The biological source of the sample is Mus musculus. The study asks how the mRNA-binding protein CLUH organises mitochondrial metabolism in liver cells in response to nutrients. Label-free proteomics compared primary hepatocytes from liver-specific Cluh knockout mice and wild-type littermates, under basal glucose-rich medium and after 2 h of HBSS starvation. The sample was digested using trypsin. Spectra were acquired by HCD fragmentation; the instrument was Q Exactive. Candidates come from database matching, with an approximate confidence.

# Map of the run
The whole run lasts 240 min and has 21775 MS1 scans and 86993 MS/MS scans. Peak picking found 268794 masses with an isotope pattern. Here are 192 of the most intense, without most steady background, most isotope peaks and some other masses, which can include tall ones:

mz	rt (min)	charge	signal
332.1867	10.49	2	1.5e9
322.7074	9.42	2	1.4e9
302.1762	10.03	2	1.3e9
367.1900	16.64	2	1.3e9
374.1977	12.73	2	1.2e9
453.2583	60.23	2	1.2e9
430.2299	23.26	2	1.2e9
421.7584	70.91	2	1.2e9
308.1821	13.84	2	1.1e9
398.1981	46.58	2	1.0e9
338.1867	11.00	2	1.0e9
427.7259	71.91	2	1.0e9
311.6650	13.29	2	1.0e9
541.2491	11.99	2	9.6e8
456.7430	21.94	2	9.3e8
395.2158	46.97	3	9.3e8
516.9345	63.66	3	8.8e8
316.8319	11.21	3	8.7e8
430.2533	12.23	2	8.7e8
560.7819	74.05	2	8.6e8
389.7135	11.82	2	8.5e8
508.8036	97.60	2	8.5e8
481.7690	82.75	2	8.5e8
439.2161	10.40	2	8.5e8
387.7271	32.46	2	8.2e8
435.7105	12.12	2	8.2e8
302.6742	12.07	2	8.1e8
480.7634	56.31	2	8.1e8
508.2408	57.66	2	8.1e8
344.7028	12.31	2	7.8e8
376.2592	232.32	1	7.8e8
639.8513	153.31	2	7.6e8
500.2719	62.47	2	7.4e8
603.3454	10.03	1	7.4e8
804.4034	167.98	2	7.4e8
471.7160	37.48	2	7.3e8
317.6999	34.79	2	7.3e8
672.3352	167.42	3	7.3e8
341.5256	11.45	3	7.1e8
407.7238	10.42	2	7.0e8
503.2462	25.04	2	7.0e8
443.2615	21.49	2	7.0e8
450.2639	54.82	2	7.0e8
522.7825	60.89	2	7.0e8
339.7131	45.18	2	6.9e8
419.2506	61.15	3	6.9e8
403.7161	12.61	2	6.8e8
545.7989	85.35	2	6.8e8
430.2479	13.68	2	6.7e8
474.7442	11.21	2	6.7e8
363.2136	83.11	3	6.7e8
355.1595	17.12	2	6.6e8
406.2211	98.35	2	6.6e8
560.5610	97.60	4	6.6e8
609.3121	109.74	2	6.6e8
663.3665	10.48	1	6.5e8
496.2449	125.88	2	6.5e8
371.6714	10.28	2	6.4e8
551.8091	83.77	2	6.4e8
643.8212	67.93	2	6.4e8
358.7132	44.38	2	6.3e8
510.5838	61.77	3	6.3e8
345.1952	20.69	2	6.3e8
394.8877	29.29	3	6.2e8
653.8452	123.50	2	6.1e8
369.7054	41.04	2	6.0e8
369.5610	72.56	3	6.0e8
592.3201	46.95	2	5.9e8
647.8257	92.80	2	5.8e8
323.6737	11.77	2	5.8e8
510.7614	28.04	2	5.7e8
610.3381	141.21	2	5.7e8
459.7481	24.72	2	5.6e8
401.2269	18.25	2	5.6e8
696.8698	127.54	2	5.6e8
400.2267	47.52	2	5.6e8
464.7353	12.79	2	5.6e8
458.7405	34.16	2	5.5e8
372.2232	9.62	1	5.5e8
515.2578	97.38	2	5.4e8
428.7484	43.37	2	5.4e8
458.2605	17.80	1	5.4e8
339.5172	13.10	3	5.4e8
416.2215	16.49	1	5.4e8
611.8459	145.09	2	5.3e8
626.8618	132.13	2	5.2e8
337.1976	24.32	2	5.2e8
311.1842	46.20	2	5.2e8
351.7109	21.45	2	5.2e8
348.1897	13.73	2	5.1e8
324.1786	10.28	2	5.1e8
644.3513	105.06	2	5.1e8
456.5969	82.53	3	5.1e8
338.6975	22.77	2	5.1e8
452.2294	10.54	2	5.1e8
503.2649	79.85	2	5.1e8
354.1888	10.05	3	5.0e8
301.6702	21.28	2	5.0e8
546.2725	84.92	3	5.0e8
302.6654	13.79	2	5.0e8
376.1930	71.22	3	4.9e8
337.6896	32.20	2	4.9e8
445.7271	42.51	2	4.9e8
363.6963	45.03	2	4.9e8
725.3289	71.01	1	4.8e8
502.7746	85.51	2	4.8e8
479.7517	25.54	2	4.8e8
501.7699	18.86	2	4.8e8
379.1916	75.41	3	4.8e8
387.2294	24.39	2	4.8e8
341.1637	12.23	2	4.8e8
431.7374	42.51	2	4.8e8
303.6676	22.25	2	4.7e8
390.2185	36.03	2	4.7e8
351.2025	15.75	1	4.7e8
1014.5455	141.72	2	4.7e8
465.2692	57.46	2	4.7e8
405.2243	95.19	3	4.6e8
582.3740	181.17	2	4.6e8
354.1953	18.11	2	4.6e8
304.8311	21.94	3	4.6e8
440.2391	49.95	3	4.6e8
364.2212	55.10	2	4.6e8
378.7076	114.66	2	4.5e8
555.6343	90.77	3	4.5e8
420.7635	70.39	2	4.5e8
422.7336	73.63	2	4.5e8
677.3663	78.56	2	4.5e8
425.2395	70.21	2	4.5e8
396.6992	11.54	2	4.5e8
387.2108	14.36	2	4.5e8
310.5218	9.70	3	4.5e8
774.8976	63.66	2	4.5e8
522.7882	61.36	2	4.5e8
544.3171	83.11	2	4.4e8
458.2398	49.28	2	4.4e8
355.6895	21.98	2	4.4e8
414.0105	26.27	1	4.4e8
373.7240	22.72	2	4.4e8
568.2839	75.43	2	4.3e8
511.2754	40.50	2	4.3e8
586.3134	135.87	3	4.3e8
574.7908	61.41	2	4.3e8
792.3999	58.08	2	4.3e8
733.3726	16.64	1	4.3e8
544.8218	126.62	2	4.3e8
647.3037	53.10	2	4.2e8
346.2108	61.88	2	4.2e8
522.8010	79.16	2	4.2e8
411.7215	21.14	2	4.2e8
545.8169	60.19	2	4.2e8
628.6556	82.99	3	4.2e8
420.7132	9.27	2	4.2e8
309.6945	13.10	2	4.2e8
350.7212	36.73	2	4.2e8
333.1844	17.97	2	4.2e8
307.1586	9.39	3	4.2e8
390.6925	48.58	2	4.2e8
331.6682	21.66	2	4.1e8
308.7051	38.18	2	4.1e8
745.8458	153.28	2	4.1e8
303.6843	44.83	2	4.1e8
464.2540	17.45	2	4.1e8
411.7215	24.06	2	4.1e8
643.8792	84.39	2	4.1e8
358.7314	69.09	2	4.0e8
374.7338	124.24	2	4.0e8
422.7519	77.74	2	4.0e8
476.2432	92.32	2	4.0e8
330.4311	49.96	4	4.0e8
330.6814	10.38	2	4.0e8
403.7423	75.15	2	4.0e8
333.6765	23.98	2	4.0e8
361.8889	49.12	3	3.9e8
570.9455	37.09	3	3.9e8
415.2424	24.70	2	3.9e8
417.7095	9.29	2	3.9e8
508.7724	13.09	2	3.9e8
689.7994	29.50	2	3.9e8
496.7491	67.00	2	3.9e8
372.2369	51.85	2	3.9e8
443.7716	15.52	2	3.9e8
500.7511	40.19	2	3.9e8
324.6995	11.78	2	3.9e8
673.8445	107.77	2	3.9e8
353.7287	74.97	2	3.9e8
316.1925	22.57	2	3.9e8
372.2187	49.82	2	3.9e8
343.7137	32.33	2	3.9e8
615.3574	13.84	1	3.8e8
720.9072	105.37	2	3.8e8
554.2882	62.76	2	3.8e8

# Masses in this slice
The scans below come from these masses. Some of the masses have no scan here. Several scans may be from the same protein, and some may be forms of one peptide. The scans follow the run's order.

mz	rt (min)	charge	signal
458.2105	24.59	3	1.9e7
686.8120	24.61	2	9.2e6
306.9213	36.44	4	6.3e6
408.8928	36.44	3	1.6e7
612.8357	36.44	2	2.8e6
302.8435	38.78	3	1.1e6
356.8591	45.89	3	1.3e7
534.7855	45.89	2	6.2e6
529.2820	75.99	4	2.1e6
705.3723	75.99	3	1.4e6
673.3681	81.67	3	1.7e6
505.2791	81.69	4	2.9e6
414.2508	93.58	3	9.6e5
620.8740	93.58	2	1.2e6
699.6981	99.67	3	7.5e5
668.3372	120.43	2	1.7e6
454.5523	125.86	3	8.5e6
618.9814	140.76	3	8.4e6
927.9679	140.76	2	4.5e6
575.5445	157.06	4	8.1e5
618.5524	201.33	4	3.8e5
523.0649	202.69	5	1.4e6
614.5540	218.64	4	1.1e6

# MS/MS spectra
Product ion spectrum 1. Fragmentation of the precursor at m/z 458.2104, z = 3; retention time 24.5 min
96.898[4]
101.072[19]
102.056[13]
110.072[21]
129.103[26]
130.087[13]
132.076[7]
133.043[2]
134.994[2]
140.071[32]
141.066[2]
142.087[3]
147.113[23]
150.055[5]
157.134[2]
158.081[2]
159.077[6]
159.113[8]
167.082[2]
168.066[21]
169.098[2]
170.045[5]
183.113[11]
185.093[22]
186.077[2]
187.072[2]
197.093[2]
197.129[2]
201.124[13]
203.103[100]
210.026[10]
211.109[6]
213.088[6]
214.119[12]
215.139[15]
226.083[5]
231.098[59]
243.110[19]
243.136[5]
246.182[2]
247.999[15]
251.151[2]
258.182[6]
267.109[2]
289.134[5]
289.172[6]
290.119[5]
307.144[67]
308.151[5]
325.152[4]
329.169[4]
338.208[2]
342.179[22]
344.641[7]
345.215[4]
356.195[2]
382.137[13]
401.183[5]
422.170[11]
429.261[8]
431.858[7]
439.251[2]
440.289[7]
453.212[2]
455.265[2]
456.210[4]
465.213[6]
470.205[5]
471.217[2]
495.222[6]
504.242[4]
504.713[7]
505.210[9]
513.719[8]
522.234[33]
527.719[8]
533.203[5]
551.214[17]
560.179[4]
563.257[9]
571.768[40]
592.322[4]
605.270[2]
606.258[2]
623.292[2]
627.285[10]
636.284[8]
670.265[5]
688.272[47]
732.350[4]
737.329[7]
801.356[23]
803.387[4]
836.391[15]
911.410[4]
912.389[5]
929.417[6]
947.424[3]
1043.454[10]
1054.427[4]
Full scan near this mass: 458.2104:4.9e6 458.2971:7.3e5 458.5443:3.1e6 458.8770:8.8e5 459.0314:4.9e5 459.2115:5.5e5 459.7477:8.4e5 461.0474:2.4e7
Ions assigned: 147.113 (y1), 307.144 (y2), 422.170 (y3), 551.214 (y4), 688.272 (y5), 344.641 (y5^2+), 801.356 (y6), 401.183 (y6^2+), 929.417 (y7), 465.213 (y7^2+), 1043.454 (y8), 522.234 (y8^2+), 571.768 (y9^2+), 636.284 (y10^2+), 231.098 (b2), 129.103 (y1-H2O), 130.087 (y1-NH3), 289.134 (y2-H2O), 290.119 (y2-NH3), 533.203 (y4-H2O), 670.265 (y5-H2O), 911.410 (y7-H2O), 912.389 (y7-NH3), 456.210 (y7-H2O^2+), 513.719 (y8-NH3^2+), 563.257 (y9-NH3^2+), 627.285 (y10-H2O^2+), 213.088 (b2-H2O), 203.103 (a2), 214.119 (int(VN)), 243.110 (int(NQ)), 251.151 (int(IH)), 267.109 (int(HE)), 342.179 (int(VNQ)), 356.195 (int(NQI)), 382.137 (int(HED)), 455.265 (int(VNQI)), 495.222 (int(IHED)), 101.072 (imm Q), 102.056 (imm E), 110.072 (imm H), 133.043 (imm C(cam))
Call: TEVNQIHEDC[+57.0215]K
Probability: 99%
Close rivals: none close
Protein: Alanine--glyoxylate aminotransferase 2, mitochondrial (Agxt2, Q3UEG6)

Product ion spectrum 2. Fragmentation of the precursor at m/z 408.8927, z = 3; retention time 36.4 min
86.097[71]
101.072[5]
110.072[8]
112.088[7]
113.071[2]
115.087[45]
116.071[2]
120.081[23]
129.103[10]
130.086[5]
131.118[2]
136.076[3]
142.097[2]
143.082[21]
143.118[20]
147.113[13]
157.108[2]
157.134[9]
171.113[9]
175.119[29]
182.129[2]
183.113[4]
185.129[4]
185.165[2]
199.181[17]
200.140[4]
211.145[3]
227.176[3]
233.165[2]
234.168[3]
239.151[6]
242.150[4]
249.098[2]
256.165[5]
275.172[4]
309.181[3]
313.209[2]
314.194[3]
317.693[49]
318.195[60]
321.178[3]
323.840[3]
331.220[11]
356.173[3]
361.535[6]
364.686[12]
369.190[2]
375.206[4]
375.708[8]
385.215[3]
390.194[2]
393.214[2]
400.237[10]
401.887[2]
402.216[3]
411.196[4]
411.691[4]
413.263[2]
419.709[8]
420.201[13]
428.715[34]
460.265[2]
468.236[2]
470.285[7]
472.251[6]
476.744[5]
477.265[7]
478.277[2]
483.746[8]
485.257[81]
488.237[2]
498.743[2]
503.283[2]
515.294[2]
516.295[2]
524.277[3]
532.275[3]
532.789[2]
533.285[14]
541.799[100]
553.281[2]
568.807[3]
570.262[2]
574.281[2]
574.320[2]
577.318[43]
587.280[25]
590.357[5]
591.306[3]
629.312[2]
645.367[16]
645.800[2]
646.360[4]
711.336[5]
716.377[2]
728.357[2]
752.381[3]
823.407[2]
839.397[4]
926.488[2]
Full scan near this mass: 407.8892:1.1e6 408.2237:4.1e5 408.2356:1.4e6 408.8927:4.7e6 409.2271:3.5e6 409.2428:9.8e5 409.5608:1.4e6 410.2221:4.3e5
Ions assigned: 175.119 (y1), 331.220 (y2), 460.265 (y3), 591.306 (y4), 728.357 (y5), 364.686 (y5^2+), 428.715 (y6^2+), 485.257 (y7^2+), 323.840 (y7^3+), 541.799 (y8^2+), 361.535 (y8^3+), 577.318 (y9^2+), 385.215 (y9^3+), 143.082 (b2), 256.165 (b3), 157.108 (y1-H2O), 313.209 (y2-H2O), 314.194 (y2-NH3), 574.281 (y4-NH3), 711.336 (y5-NH3), 356.173 (y5-NH3^2+), 839.397 (y6-NH3), 419.709 (y6-H2O^2+), 420.201 (y6-NH3^2+), 476.744 (y7-NH3^2+), 532.789 (y8-H2O^2+), 533.285 (y8-NH3^2+), 568.807 (y9-NH3^2+), 115.087 (a2), 157.134 (int(AL-CO)), 185.129 (int(AL)), 199.181 (int(LI-CO)), 227.176 (int(LI)), 86.097 (imm L/I), 101.072 (imm Q), 110.072 (imm H), 112.088 (imm R-NH3)
Call: AALIQHMERR
Probability: 99%
Close rivals: none close
Protein: Alanine--glyoxylate aminotransferase 2, mitochondrial (Agxt2, Q3UEG6)
Probably mixed in: AVAALDGAK [z=2] - 147.113 (y1), 171.113 (b2), 242.150 (b3), 275.172 (y3), 503.283 (y5), 574.320 (y6)

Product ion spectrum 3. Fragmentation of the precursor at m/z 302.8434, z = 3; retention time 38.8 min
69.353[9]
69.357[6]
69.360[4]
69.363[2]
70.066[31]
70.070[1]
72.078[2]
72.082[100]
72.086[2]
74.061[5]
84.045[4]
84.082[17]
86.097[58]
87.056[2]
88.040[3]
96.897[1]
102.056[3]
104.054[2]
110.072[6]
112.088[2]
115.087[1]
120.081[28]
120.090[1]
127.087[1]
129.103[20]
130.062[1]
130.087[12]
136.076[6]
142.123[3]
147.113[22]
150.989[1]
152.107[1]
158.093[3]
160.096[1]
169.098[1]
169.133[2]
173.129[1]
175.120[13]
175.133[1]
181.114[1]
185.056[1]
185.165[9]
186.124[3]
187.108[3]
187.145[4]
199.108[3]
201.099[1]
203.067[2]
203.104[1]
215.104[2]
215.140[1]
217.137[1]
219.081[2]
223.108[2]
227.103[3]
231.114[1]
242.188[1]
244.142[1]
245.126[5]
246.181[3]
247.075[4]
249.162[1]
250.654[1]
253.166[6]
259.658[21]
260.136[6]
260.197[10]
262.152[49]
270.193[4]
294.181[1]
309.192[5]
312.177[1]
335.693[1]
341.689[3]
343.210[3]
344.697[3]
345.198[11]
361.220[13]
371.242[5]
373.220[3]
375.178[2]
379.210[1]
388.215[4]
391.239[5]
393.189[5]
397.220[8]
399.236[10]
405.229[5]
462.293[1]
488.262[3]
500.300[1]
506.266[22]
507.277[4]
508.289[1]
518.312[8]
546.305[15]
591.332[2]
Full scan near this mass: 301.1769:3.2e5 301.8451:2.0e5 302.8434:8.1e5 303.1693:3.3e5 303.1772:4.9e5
Ions assigned: 175.120 (y1), 262.152 (y2), 361.220 (y3), 181.114 (y3^2+), 508.289 (y4), 397.220 (y6^2+), 270.193 (b2), 399.236 (b3), 546.305 (b4), 158.093 (y1-NH3), 244.142 (y2-H2O), 245.126 (y2-NH3), 343.210 (y3-H2O), 388.215 (y6-H2O^2+), 253.166 (b2-NH3), 127.087 (b2-NH3^2+), 371.242 (a3), 518.312 (a4), 169.098 (int(VS-H2O)), 187.108 (int(VS)), 72.082 (imm V), 84.045 (imm E-H2O), 86.097 (imm L/I), 102.056 (imm E), 112.088 (imm R-NH3), 120.081 (imm F)
Call: LREFVSR
Probability: 99%
Close rivals: none close
Protein: Protein C3orf33 homolog (Q8BN57)

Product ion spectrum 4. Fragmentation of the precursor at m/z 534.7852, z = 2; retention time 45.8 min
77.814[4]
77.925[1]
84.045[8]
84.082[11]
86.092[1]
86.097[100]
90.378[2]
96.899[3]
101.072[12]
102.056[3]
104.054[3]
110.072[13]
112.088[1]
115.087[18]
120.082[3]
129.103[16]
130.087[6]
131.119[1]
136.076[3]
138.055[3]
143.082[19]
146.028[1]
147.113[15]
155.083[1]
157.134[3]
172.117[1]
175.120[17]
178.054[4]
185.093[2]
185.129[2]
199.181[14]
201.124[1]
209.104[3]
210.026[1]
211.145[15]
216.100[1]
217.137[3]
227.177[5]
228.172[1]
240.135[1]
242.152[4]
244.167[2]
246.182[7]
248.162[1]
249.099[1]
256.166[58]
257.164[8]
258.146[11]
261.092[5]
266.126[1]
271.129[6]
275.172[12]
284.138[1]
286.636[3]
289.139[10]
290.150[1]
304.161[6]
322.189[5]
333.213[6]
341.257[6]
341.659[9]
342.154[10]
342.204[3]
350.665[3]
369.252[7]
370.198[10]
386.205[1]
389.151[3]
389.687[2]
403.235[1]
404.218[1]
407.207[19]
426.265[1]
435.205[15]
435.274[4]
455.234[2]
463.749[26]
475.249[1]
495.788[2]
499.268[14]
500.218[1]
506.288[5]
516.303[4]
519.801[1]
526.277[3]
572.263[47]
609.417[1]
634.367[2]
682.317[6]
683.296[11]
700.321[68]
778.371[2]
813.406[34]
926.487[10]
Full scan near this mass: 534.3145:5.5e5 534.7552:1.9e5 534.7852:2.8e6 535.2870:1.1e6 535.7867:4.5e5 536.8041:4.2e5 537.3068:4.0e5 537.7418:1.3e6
Compared with scan 2, this peptide measures about 156.10 Da lighter. Recurring here: scan 2's b2, b3 and y1. Moved by the same mass, divided by the ion's charge: scan 2's y3 to 304.161 (y2 here), y4 to 435.205 (y3 here), y5 to 572.263 (y4 here), y5^2+ to 286.636 (y4^2+ here), y6^2+ to 350.665 (y5^2+ here).
Ions assigned: 175.120 (y1), 304.161 (y2), 435.205 (y3), 572.263 (y4), 286.636 (y4^2+), 700.321 (y5), 350.665 (y5^2+), 813.406 (y6), 407.207 (y6^2+), 926.487 (y7), 463.749 (y7^2+), 499.268 (y8^2+), 143.082 (b2), 256.166 (b3), 369.252 (b4), 634.367 (b6), 682.317 (y5-H2O), 683.296 (y5-NH3), 341.659 (y5-H2O^2+), 342.154 (y5-NH3^2+), 455.234 (y7-NH3^2+), 115.087 (a2), 228.172 (a3), 341.257 (a4), 526.277 (parent-NH3^2+), 157.134 (int(AL-CO)), 185.129 (int(AL)), 199.181 (int(LI-CO)), 227.177 (int(LI)), 242.152 (int(IQ)), 261.092 (int(ME)), 266.126 (int(QH)), 84.045 (imm E-H2O), 86.097 (imm L/I), 101.072 (imm Q), 102.056 (imm E), 104.054 (imm M), 110.072 (imm H), 112.088 (imm R-NH3)
Call: AALIQHMER
Probability: 99%
Close rivals: none close
Protein: Alanine--glyoxylate aminotransferase 2, mitochondrial (Agxt2, Q3UEG6)

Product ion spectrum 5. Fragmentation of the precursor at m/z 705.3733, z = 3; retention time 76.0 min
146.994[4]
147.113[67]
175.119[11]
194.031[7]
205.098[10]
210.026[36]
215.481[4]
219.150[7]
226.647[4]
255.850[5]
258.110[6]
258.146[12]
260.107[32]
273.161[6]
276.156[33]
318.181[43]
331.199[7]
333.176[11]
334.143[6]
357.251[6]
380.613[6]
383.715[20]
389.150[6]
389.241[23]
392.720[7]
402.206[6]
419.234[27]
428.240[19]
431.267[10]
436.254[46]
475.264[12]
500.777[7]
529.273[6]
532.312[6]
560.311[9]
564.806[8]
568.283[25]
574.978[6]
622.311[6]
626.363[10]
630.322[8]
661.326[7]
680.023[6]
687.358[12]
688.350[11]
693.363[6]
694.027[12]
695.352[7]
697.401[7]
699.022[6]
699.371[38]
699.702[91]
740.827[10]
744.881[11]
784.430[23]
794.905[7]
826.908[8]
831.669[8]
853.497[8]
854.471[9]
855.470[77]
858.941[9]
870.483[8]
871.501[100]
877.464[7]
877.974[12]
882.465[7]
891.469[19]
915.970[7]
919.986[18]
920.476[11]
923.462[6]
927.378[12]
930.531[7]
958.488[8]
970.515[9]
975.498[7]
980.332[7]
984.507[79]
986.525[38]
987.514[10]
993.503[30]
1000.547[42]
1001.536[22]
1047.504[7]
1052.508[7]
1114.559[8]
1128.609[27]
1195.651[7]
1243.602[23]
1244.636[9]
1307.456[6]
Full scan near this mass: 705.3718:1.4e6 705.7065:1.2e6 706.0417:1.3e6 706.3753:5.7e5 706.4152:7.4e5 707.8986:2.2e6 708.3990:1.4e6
Ions assigned: 147.113 (y1), 276.156 (y2), 333.176 (y3), 871.501 (y8), 436.254 (y8^2+), 1000.547 (y9), 500.777 (y9^2+), 1128.609 (y10), 564.806 (y10^2+), 630.322 (y11^2+), 744.881 (y14^2+), 858.941 (y16^2+), 626.363 (b5), 697.401 (b6), 784.430 (b7), 392.720 (b7^2+), 855.470 (b8), 428.240 (b8^2+), 1114.559 (b10), 1243.602 (b11), 622.311 (b11^2+), 891.469 (b16^2+), 919.986 (b17^2+), 984.507 (b18^2+), 258.146 (y2-H2O), 853.497 (y8-H2O), 854.471 (y8-NH3), 383.715 (b7-H2O^2+), 419.234 (b8-H2O^2+), 882.465 (b16-H2O^2+), 975.498 (b18-H2O^2+), 699.371 (parent-H2O^3+), 699.702 (parent-NH3^3+), 258.110 (int(QE)), 260.107 (int(MQ)), 389.150 (int(MQE))
Call: QRLVEASAMQEPVRSVGEK
Probability: 99%
Close rivals: none close
Protein: Peroxisome assembly protein 12 (Pex12, Q8VC48)

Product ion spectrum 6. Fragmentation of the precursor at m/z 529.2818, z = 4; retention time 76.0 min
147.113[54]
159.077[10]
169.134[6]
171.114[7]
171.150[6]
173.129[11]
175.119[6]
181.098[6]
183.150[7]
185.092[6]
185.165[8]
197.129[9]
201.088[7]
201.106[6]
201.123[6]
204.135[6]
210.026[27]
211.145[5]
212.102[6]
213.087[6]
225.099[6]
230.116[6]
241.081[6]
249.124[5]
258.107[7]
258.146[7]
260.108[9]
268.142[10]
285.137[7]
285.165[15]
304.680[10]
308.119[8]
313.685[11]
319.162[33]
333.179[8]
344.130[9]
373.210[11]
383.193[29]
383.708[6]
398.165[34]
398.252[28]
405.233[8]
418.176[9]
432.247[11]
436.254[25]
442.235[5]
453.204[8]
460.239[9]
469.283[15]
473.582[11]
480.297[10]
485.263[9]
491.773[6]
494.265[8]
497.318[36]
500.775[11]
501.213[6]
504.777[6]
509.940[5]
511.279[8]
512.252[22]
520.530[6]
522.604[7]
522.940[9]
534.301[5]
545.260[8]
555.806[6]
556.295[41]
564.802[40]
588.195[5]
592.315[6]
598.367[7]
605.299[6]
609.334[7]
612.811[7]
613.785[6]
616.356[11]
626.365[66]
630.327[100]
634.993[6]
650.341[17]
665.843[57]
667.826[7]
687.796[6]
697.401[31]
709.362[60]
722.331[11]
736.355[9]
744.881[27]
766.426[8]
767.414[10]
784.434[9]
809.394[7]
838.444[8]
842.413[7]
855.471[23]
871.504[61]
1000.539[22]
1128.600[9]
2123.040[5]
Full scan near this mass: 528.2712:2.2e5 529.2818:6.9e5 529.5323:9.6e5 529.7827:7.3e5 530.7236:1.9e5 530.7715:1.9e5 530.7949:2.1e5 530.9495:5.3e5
Same neutral mass as scan 5, at another charge and at about the same time. Recurring here: scan 5's y8, y8^2+, y9, y9^2+, y10, y10^2+, y11^2+ and y14^2+.
Ions assigned: 147.113 (y1), 333.179 (y3), 432.247 (y4), 871.504 (y8), 436.254 (y8^2+), 1000.539 (y9), 500.775 (y9^2+), 1128.600 (y10), 564.802 (y10^2+), 630.327 (y11^2+), 665.843 (y12^2+), 709.362 (y13^2+), 744.881 (y14^2+), 809.394 (y15^2+), 285.165 (b2), 398.252 (b3), 497.318 (b4), 626.365 (b5), 313.685 (b5^2+), 697.401 (b6), 784.434 (b7), 855.471 (b8), 258.146 (y2-H2O), 491.773 (y9-H2O^2+), 555.806 (y10-H2O^2+), 556.295 (y10-NH3^2+), 268.142 (b2-NH3), 480.297 (b4-NH3), 609.334 (b5-NH3), 304.680 (b5-H2O^2+), 766.426 (b7-H2O), 767.414 (b7-NH3), 838.444 (b8-NH3), 598.367 (a5), 159.077 (int(AS)), 169.134 (int(PV-CO)), 197.129 (int(PV)), 201.088 (int(EA)), 212.102 (int(ASA-H2O)), 230.116 (int(ASA)), 258.107 (int(QE)), 260.108 (int(MQ)), 418.176 (int(SAMQ))
Call: QRLVEASAMQEPVRSVGEK
Probability: 99%
Close rivals: none close
Protein: Peroxisome assembly protein 12 (Pex12, Q8VC48)

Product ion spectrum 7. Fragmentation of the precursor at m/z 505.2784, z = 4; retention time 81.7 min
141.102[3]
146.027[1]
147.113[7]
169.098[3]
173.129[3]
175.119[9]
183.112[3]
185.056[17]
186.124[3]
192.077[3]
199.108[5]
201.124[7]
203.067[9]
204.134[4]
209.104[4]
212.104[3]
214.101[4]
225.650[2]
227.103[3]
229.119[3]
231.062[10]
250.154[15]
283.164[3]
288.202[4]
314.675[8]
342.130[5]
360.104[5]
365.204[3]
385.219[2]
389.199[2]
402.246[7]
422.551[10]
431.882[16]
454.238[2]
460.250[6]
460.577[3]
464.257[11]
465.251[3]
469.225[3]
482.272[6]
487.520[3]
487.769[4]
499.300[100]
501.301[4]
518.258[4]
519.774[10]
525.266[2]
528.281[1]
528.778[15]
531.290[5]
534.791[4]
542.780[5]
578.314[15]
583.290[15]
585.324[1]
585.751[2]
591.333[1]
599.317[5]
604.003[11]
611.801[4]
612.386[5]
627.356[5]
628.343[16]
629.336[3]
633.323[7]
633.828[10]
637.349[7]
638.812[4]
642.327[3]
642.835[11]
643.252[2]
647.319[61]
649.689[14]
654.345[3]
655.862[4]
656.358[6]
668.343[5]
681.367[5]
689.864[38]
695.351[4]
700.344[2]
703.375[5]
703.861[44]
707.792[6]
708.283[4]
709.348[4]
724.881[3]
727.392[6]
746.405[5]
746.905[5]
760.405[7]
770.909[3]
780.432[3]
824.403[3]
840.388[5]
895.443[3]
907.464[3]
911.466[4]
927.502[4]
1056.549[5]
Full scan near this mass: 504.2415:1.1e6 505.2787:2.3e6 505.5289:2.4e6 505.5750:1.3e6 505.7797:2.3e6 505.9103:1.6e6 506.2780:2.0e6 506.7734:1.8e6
Ions assigned: 175.119 (y1), 288.202 (y2), 402.246 (y3), 499.300 (y4), 250.154 (y4^2+), 612.386 (y5), 627.356 (y10^2+), 727.392 (y12^2+), 770.909 (y13^2+), 604.003 (y15^3+), 649.689 (y16^3+), 487.520 (y16^4+), 209.104 (b2), 365.204 (b3), 283.164 (b5^2+), 583.290 (b10^2+), 389.199 (b10^3+), 647.319 (b11^2+), 431.882 (b11^3+), 703.861 (b12^2+), 760.405 (b13^2+), 385.219 (y3-NH3), 482.272 (y4-NH3), 638.812 (b11-NH3^2+), 695.351 (b12-NH3^2+), 173.129 (int(LS-CO)), 183.112 (int(LS-H2O)), 201.124 (int(LS)), 212.104 (int(PN)), 487.769 (y16^4+ isotope)
Call: AHRLSAEERDQLLPNLR
Probability: 99%
Close rivals: none close
Protein: Pterin-4-alpha-carbinolamine dehydratase (Pcbd1, P61458)

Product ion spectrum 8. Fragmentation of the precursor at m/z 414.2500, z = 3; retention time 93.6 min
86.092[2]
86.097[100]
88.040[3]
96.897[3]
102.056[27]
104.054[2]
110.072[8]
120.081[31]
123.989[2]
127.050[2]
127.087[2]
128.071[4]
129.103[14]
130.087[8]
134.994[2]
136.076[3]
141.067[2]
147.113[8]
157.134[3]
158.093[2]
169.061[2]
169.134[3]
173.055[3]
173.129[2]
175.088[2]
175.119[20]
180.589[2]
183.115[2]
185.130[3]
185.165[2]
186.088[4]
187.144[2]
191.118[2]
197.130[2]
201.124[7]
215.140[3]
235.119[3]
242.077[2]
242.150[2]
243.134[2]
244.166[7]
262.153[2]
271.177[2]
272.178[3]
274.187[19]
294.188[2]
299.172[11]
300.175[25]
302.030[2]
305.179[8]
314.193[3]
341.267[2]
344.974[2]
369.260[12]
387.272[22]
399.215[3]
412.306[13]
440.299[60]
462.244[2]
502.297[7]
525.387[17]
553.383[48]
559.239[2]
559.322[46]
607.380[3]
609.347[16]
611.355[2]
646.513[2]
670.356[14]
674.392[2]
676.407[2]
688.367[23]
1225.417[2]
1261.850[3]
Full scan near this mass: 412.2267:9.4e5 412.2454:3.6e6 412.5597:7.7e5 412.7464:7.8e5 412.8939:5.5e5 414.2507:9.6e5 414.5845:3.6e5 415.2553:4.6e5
Ions assigned: 175.119 (y1), 274.187 (y2), 387.272 (y3), 502.297 (y4), 559.322 (y5), 688.367 (y6), 369.260 (b3), 440.299 (b4), 553.383 (b5), 158.093 (y1-NH3), 670.356 (y6-H2O), 341.267 (a3), 412.306 (a4), 525.387 (a5), 157.134 (int(IA-CO)), 173.055 (int(GD)), 185.130 (int(IA)), 215.140 (int(LE-CO)), 243.134 (int(LE)), 86.097 (imm L/I), 88.040 (imm D), 102.056 (imm E)
Call: RVIALEGDIVR
Probability: 99%
Close rivals: none close
Protein: Mitochondrial inner membrane protease subunit 2 (Immp2l, Q8BPT6)

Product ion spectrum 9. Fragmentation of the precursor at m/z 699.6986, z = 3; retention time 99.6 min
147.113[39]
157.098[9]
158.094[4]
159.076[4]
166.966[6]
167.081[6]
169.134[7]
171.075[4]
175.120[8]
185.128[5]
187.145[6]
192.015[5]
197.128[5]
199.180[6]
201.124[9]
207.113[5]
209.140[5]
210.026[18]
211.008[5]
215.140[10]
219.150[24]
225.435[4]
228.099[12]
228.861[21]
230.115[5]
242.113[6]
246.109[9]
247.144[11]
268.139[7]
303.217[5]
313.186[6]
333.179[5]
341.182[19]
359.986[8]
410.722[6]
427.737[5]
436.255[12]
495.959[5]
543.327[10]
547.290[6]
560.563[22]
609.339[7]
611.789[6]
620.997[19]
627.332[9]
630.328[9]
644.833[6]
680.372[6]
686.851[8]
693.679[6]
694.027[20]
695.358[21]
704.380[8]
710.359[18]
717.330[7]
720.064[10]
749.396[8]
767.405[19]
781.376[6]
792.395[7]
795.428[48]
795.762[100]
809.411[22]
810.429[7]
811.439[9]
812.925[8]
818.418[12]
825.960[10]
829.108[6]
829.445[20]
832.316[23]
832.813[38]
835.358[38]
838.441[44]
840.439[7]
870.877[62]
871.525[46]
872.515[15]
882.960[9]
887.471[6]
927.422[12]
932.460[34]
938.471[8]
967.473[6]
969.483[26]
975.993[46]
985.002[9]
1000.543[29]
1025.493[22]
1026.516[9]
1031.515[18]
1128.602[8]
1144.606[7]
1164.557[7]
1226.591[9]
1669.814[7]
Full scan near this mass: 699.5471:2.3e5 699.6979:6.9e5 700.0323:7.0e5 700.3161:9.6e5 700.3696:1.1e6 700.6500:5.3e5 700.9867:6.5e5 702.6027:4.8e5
Against scan 5, this peptide measures about 17.02 Da lighter. Recurring here: scan 5's y1, y3, y8^2+, y9, y10 and y11^2+. Moved by the same mass: that scan's b5 to 609.339, b6 to 680.372, b7 to 767.405, b8 to 838.441, b11 to 1226.591.
Ions assigned: 147.113 (y1), 333.179 (y3), 436.255 (y8^2+), 1000.543 (y9), 1128.602 (y10), 630.328 (y11^2+), 809.411 (y15^2+), 268.139 (b2), 609.339 (b5), 680.372 (b6), 767.405 (b7), 838.441 (b8), 969.483 (b9), 1226.591 (b11), 882.960 (b16^2+), 975.993 (b18^2+), 427.737 (y8-NH3^2+), 985.002 (y18-NH3^2+), 749.396 (b7-H2O), 410.722 (b8-H2O^2+), 967.473 (b18-NH3^2+), 694.027 (parent-NH3^3+), 230.115 (int(ASA))
Call: [-17.0265]-QRLVEASAMQEPVRSVGEK
Probability: 99%
Close rivals: none close
Protein: Peroxisome assembly protein 12 (Pex12, Q8VC48)

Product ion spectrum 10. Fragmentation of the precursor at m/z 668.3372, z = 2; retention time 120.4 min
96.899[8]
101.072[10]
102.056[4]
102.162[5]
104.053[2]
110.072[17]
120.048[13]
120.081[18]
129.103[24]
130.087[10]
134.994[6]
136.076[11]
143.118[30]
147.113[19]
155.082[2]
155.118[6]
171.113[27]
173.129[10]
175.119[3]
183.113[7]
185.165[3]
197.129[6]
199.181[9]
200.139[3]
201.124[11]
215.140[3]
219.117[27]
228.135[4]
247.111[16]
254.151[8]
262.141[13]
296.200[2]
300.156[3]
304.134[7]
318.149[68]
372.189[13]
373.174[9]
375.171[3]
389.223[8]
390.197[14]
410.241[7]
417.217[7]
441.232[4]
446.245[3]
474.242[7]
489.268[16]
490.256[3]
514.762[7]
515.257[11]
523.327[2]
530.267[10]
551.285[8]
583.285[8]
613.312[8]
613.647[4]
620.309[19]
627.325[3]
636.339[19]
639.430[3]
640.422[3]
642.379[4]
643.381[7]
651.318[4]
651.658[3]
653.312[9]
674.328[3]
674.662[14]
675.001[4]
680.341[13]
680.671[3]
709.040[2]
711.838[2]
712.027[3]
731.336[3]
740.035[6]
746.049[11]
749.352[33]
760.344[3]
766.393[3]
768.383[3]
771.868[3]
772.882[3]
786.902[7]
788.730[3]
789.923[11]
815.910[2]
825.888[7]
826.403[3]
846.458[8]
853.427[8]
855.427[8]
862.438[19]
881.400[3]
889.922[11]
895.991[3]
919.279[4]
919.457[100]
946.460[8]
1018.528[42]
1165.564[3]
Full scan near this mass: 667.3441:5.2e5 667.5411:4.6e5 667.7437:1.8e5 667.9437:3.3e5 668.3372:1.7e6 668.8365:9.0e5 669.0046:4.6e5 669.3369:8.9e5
Ions assigned: 147.113 (y1), 262.141 (y2), 390.197 (y3), 489.268 (y4), 620.309 (y5), 749.352 (y6), 862.438 (y7), 919.457 (y8), 1018.528 (y9), 1165.564 (y10), 583.285 (y10^2+), 171.113 (b2), 318.149 (b3), 417.217 (b4), 474.242 (b5), 129.103 (y1-H2O), 130.087 (y1-NH3), 372.189 (y3-H2O), 373.174 (y3-NH3), 731.336 (y6-H2O), 551.285 (y10-CH4SO^2+), 254.151 (b3-CH4SO), 410.241 (b5-CH4SO), 523.327 (b6-CH4SO), 143.118 (a2), 389.223 (a4), 446.245 (a5), 636.339 (parent-CH4SO^2+), 200.139 (int(VQ-CO)), 219.117 (int(M[+15.9949]V-CO)), 228.135 (int(VQ)), 247.111 (int(M[+15.9949]V)), 300.156 (int(GIE)), 304.134 (int(M[+15.9949]VG)), 101.072 (imm Q), 102.056 (imm E), 104.053 (imm M)
Call: GLM[+15.9949]VGIEMVQDK
Probability: 99%
Close rivals: none close
Protein: Alanine--glyoxylate aminotransferase 2, mitochondrial (Agxt2, Q3UEG6)

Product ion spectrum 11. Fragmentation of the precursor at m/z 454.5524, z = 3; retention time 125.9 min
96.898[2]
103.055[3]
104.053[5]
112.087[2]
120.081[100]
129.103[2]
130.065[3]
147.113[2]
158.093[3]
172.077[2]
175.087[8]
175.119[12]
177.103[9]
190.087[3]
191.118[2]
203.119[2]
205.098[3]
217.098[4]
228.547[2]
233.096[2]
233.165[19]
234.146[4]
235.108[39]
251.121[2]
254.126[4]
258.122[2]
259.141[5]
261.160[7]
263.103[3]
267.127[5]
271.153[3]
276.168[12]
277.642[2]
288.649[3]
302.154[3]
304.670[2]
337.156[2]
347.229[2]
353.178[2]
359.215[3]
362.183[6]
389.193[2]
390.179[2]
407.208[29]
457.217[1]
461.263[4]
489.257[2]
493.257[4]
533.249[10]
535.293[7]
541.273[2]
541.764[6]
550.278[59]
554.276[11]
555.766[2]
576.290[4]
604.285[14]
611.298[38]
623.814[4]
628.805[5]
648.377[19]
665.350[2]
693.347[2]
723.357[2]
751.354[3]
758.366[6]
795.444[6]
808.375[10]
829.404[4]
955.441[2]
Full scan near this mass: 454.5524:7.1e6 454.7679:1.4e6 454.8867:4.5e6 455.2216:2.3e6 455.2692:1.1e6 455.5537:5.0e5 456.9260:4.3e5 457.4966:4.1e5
Ions assigned: 175.119 (y1), 276.168 (y2), 407.208 (y3), 554.276 (y4), 277.642 (y4^2+), 611.298 (y5), 758.366 (y6), 829.404 (y7), 493.257 (y8^2+), 550.278 (y9^2+), 623.814 (y10^2+), 263.103 (b2), 533.249 (b4), 267.127 (b4^2+), 604.285 (b5), 751.354 (b6), 808.375 (b7), 955.441 (b8), 158.093 (y1-NH3), 259.141 (y2-NH3), 389.193 (y3-H2O), 390.179 (y3-NH3), 541.273 (y9-H2O^2+), 541.764 (y9-NH3^2+), 258.122 (b4-H2O^2+), 235.108 (a2), 576.290 (a5), 723.357 (a6), 177.103 (int(FG-CO)), 205.098 (int(FG)), 233.096 (int(MT)), 271.153 (int(NR)), 489.257 (int(FNRA)), 104.053 (imm M), 112.087 (imm R-NH3), 120.081 (imm F)
Call: DFNRAFGFMTR
Probability: 99%
Close rivals: none close
Protein: Pterin-4-alpha-carbinolamine dehydratase (Pcbd1, P61458)
Probably mixed in: LFIGMISK [z=2] - 147.113 (y1), 234.146 (y2), 261.160 (b2), 347.229 (y3), 535.293 (y5), 648.377 (y6), 795.444 (y7)

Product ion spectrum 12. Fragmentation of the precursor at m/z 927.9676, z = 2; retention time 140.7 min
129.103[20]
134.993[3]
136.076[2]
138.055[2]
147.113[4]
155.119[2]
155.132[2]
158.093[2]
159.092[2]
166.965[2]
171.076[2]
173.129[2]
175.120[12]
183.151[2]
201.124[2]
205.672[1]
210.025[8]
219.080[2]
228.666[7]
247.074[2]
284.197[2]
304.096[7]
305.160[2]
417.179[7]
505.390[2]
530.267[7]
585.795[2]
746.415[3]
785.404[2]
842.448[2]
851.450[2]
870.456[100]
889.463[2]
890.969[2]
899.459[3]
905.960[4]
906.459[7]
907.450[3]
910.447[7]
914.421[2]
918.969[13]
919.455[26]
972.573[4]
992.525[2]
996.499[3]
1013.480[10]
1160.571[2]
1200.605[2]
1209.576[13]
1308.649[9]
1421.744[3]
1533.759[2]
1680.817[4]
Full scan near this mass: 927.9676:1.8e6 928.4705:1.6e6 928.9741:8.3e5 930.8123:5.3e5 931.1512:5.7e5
Ions assigned: 175.120 (y1), 785.404 (y6), 1013.480 (y9), 870.456 (y16^2+), 247.074 (b2), 304.096 (b3), 417.179 (b4), 530.267 (b5), 842.448 (b8), 899.459 (b9), 1533.759 (b15), 1680.817 (b16), 158.093 (y1-NH3), 305.160 (y2-NH3), 1209.576 (y11-NH3), 1308.649 (y12-NH3), 1421.744 (y13-NH3), 1200.605 (b12-NH3), 219.080 (a2), 918.969 (parent-H2O^2+), 919.455 (parent-NH3^2+), 284.197 (int(GLL))
Call: DMGLLVGRGGNFSQTFR
Probability: 99%
Close rivals: none close
Protein: Alanine--glyoxylate aminotransferase 2, mitochondrial (Agxt2, Q3UEG6)

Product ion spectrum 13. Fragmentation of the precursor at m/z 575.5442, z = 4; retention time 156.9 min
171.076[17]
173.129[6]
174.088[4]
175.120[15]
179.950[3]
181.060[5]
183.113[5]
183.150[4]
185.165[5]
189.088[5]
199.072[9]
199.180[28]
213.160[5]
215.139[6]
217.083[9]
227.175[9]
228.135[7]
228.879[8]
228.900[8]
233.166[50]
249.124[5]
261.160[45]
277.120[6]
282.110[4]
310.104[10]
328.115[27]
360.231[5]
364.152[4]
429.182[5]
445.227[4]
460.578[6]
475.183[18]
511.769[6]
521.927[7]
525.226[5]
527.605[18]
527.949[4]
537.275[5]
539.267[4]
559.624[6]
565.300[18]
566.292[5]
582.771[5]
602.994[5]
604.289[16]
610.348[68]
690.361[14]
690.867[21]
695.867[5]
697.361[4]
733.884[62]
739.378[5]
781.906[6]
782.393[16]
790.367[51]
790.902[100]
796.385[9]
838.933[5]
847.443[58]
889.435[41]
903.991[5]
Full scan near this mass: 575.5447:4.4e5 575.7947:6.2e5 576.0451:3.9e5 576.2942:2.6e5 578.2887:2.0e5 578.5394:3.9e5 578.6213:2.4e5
Ions assigned: 175.120 (y1), 610.348 (y10^2+), 690.361 (y11^2+), 460.578 (y11^3+), 733.884 (y12^2+), 790.902 (y13^2+), 527.605 (y13^3+), 847.443 (y14^2+), 565.300 (y14^3+), 903.991 (y15^2+), 602.994 (y15^3+), 217.083 (b2), 537.275 (y4-NH3), 781.906 (y13-H2O^2+), 782.393 (y13-NH3^2+), 838.933 (y14-NH3^2+), 199.072 (b2-H2O), 328.115 (b3-H2O), 475.183 (b4-H2O), 189.088 (a2), 199.180 (int(LL-CO)), 227.175 (int(LL)), 228.135 (int(LN)), 233.166 (int(FL-CO)), 249.124 (int(EF-CO)), 261.160 (int(FL)), 277.120 (int(EF)), 364.152 (int(SEF)), 690.867 (y11^2+ isotope)
Call: ESEFLLNSC[+57.0215]PERLLGHLER
Probability: 90%
Close rivals: none close
Protein: IgG receptor FcRn large subunit p51 (Fcgrt, Q61559)

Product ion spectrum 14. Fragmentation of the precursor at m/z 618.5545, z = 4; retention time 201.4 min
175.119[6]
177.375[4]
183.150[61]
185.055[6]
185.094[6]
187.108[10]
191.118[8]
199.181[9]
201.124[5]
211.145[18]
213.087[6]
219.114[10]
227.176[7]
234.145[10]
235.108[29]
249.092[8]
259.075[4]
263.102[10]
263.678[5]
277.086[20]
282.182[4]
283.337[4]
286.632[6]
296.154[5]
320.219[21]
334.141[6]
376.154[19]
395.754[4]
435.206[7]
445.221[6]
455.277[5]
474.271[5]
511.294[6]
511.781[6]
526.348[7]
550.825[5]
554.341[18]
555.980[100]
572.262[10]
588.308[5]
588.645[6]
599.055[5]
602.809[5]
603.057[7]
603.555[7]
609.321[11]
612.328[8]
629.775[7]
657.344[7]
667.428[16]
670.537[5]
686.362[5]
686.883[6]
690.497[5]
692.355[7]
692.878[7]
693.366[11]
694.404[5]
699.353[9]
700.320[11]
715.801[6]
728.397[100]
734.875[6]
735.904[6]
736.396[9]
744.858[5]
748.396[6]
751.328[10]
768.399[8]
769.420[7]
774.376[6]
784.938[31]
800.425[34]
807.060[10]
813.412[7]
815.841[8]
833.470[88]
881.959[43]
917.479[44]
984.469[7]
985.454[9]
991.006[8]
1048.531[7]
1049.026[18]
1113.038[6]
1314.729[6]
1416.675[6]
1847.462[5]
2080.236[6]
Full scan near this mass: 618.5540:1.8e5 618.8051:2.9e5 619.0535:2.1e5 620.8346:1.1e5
Relative to scan 4, the neutral mass is about 1402.63 Da heavier. Shared peaks include that scan's y1, y3, y4, y4^2+, y5 and y6.
Ions assigned: 175.119 (y1), 435.206 (y3), 572.262 (y4), 286.632 (y4^2+), 700.320 (y5), 813.412 (y6), 735.904 (y12^2+), 800.425 (y13^2+), 881.959 (y14^2+), 588.308 (y14^3+), 917.479 (y15^2+), 991.006 (y16^2+), 1048.531 (y17^2+), 699.353 (y17^3+), 277.086 (b2), 376.154 (b3), 213.087 (b2-CH4SO), 259.075 (b2-H2O), 249.092 (a2), 334.141 (int(DFA)), 588.645 (y14^3+ isotope), 1049.026 (y17^2+ isotope)
Call: M[+15.9949]EVDFAYEVFRAALIQHMER
Probability: 99%
Close rivals: none close
Protein: Alanine--glyoxylate aminotransferase 2, mitochondrial (Agxt2, Q3UEG6)

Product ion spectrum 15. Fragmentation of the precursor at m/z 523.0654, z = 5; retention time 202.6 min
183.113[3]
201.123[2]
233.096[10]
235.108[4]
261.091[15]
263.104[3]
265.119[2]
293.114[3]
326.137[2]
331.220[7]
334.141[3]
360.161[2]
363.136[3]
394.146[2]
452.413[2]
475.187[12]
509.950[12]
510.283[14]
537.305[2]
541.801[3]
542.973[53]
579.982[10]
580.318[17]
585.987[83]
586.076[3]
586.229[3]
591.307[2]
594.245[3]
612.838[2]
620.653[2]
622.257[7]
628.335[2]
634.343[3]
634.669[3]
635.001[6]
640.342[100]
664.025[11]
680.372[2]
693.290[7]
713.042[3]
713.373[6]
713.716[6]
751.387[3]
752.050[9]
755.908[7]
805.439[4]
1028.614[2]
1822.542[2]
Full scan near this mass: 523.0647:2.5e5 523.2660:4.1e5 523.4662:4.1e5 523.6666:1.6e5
Against scan 2, the neutral mass is about 1386.63 Da heavier. Recurring here: that scan's y2, y4 and y8^2+.
Ions assigned: 331.220 (y2), 591.307 (y4), 541.801 (y8^2+), 612.838 (y10^2+), 509.950 (y12^3+), 542.973 (y13^3+), 585.987 (y14^3+), 640.342 (y15^3+), 664.025 (y16^3+), 713.042 (y17^3+), 751.387 (y18^3+), 261.091 (b2), 360.161 (b3), 475.187 (b4), 622.257 (b5), 693.290 (b6), 755.908 (y12-NH3^2+), 805.439 (y13-NH3^2+), 233.096 (a2), 235.108 (int(AY)), 263.104 (int(DF)), 265.119 (int(YE-CO)), 293.114 (int(YE)), 334.141 (int(DFA)), 510.283 (y12^3+ isotope), 713.373 (y17^3+ isotope)
Call: MEVDFAYEVFRAALIQHMERR
Probability: 99%
Close rivals: none close
Protein: Alanine--glyoxylate aminotransferase 2, mitochondrial (Agxt2, Q3UEG6)

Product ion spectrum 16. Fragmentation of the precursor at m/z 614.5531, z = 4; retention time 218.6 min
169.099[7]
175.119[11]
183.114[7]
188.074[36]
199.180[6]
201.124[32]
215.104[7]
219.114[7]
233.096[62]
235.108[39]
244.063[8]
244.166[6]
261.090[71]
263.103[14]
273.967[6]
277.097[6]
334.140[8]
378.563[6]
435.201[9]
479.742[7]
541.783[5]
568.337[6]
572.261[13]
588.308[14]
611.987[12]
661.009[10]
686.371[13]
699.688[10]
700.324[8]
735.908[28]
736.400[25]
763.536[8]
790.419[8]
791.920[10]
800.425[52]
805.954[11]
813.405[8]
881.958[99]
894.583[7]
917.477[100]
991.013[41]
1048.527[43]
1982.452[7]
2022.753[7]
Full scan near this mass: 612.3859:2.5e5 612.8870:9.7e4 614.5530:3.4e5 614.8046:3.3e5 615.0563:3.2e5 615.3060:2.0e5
Relative to scan 14, this peptide measures about 16.01 Da lighter. The peaks in common include that scan's y6, y12^2+, y13^2+, y14^2+, y14^3+, y15^2+, y16^2+ and y17^2+.
Ions assigned: 175.119 (y1), 435.201 (y3), 572.261 (y4), 700.324 (y5), 813.405 (y6), 686.371 (y11^2+), 735.908 (y12^2+), 800.425 (y13^2+), 881.958 (y14^2+), 588.308 (y14^3+), 917.477 (y15^2+), 611.987 (y15^3+), 991.013 (y16^2+), 661.009 (y16^3+), 1048.527 (y17^2+), 261.090 (b2), 791.920 (y13-NH3^2+), 233.096 (a2), 215.104 (int(VD)), 219.114 (int(FA)), 235.108 (int(AY)), 263.103 (int(DF)), 334.140 (int(DFA))
Call: MEVDFAYEVFRAALIQHMER
Probability: 99%
Close rivals: none close
Protein: Alanine--glyoxylate aminotransferase 2, mitochondrial (Agxt2, Q3UEG6)

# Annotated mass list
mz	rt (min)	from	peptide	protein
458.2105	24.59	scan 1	TEVNQIHEDC[+57.0215]K	Agxt2
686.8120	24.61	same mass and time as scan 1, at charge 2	TEVNQIHEDC[+57.0215]K	Agxt2
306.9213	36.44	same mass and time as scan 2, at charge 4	AALIQHMERR	Agxt2
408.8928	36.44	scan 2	AALIQHMERR	Agxt2
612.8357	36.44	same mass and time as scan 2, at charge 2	AALIQHMERR	Agxt2
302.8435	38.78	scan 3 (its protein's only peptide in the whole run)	LREFVSR	Protein C3orf33 homolog (Q8BN57) (rests on one peptide)
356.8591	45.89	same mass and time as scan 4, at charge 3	AALIQHMER	Agxt2
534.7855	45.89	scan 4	AALIQHMER	Agxt2
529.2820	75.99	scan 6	QRLVEASAMQEPVRSVGEK	Pex12
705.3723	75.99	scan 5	QRLVEASAMQEPVRSVGEK	Pex12
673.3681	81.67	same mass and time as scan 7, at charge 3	AHRLSAEERDQLLPNLR	Pcbd1
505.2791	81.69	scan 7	AHRLSAEERDQLLPNLR	Pcbd1
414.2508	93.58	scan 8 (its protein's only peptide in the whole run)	RVIALEGDIVR	Immp2l (rests on one peptide)
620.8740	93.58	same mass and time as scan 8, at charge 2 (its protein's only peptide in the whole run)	RVIALEGDIVR	Immp2l (rests on one peptide)
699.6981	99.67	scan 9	[-17.0265]-QRLVEASAMQEPVRSVGEK	Pex12
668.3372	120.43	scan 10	GLM[+15.9949]VGIEMVQDK	Agxt2
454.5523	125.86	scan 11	DFNRAFGFMTR	Pcbd1
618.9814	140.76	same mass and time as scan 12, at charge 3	DMGLLVGRGGNFSQTFR	Agxt2
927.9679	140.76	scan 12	DMGLLVGRGGNFSQTFR	Agxt2
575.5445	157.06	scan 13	ESEFLLNSC[+57.0215]PERLLGHLER	Fcgrt
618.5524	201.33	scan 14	M[+15.9949]EVDFAYEVFRAALIQHMER	Agxt2
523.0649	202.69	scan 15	MEVDFAYEVFRAALIQHMERR	Agxt2
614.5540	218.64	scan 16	MEVDFAYEVFRAALIQHMER	Agxt2

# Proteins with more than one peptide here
- Scans 1, 2, 4, 10, 12, 14, 15 and 16: 7 peptides of Alanine--glyoxylate aminotransferase 2, mitochondrial (Agxt2, Q3UEG6). These scans cover residues 434-445, 454-481 and 491-511 of its 513 residues.
- Scans 7 and 11: 2 peptides of Pterin-4-alpha-carbinolamine dehydratase (Pcbd1, P61458). These scans cover residues 5-21 and 42-52 of its 104 residues.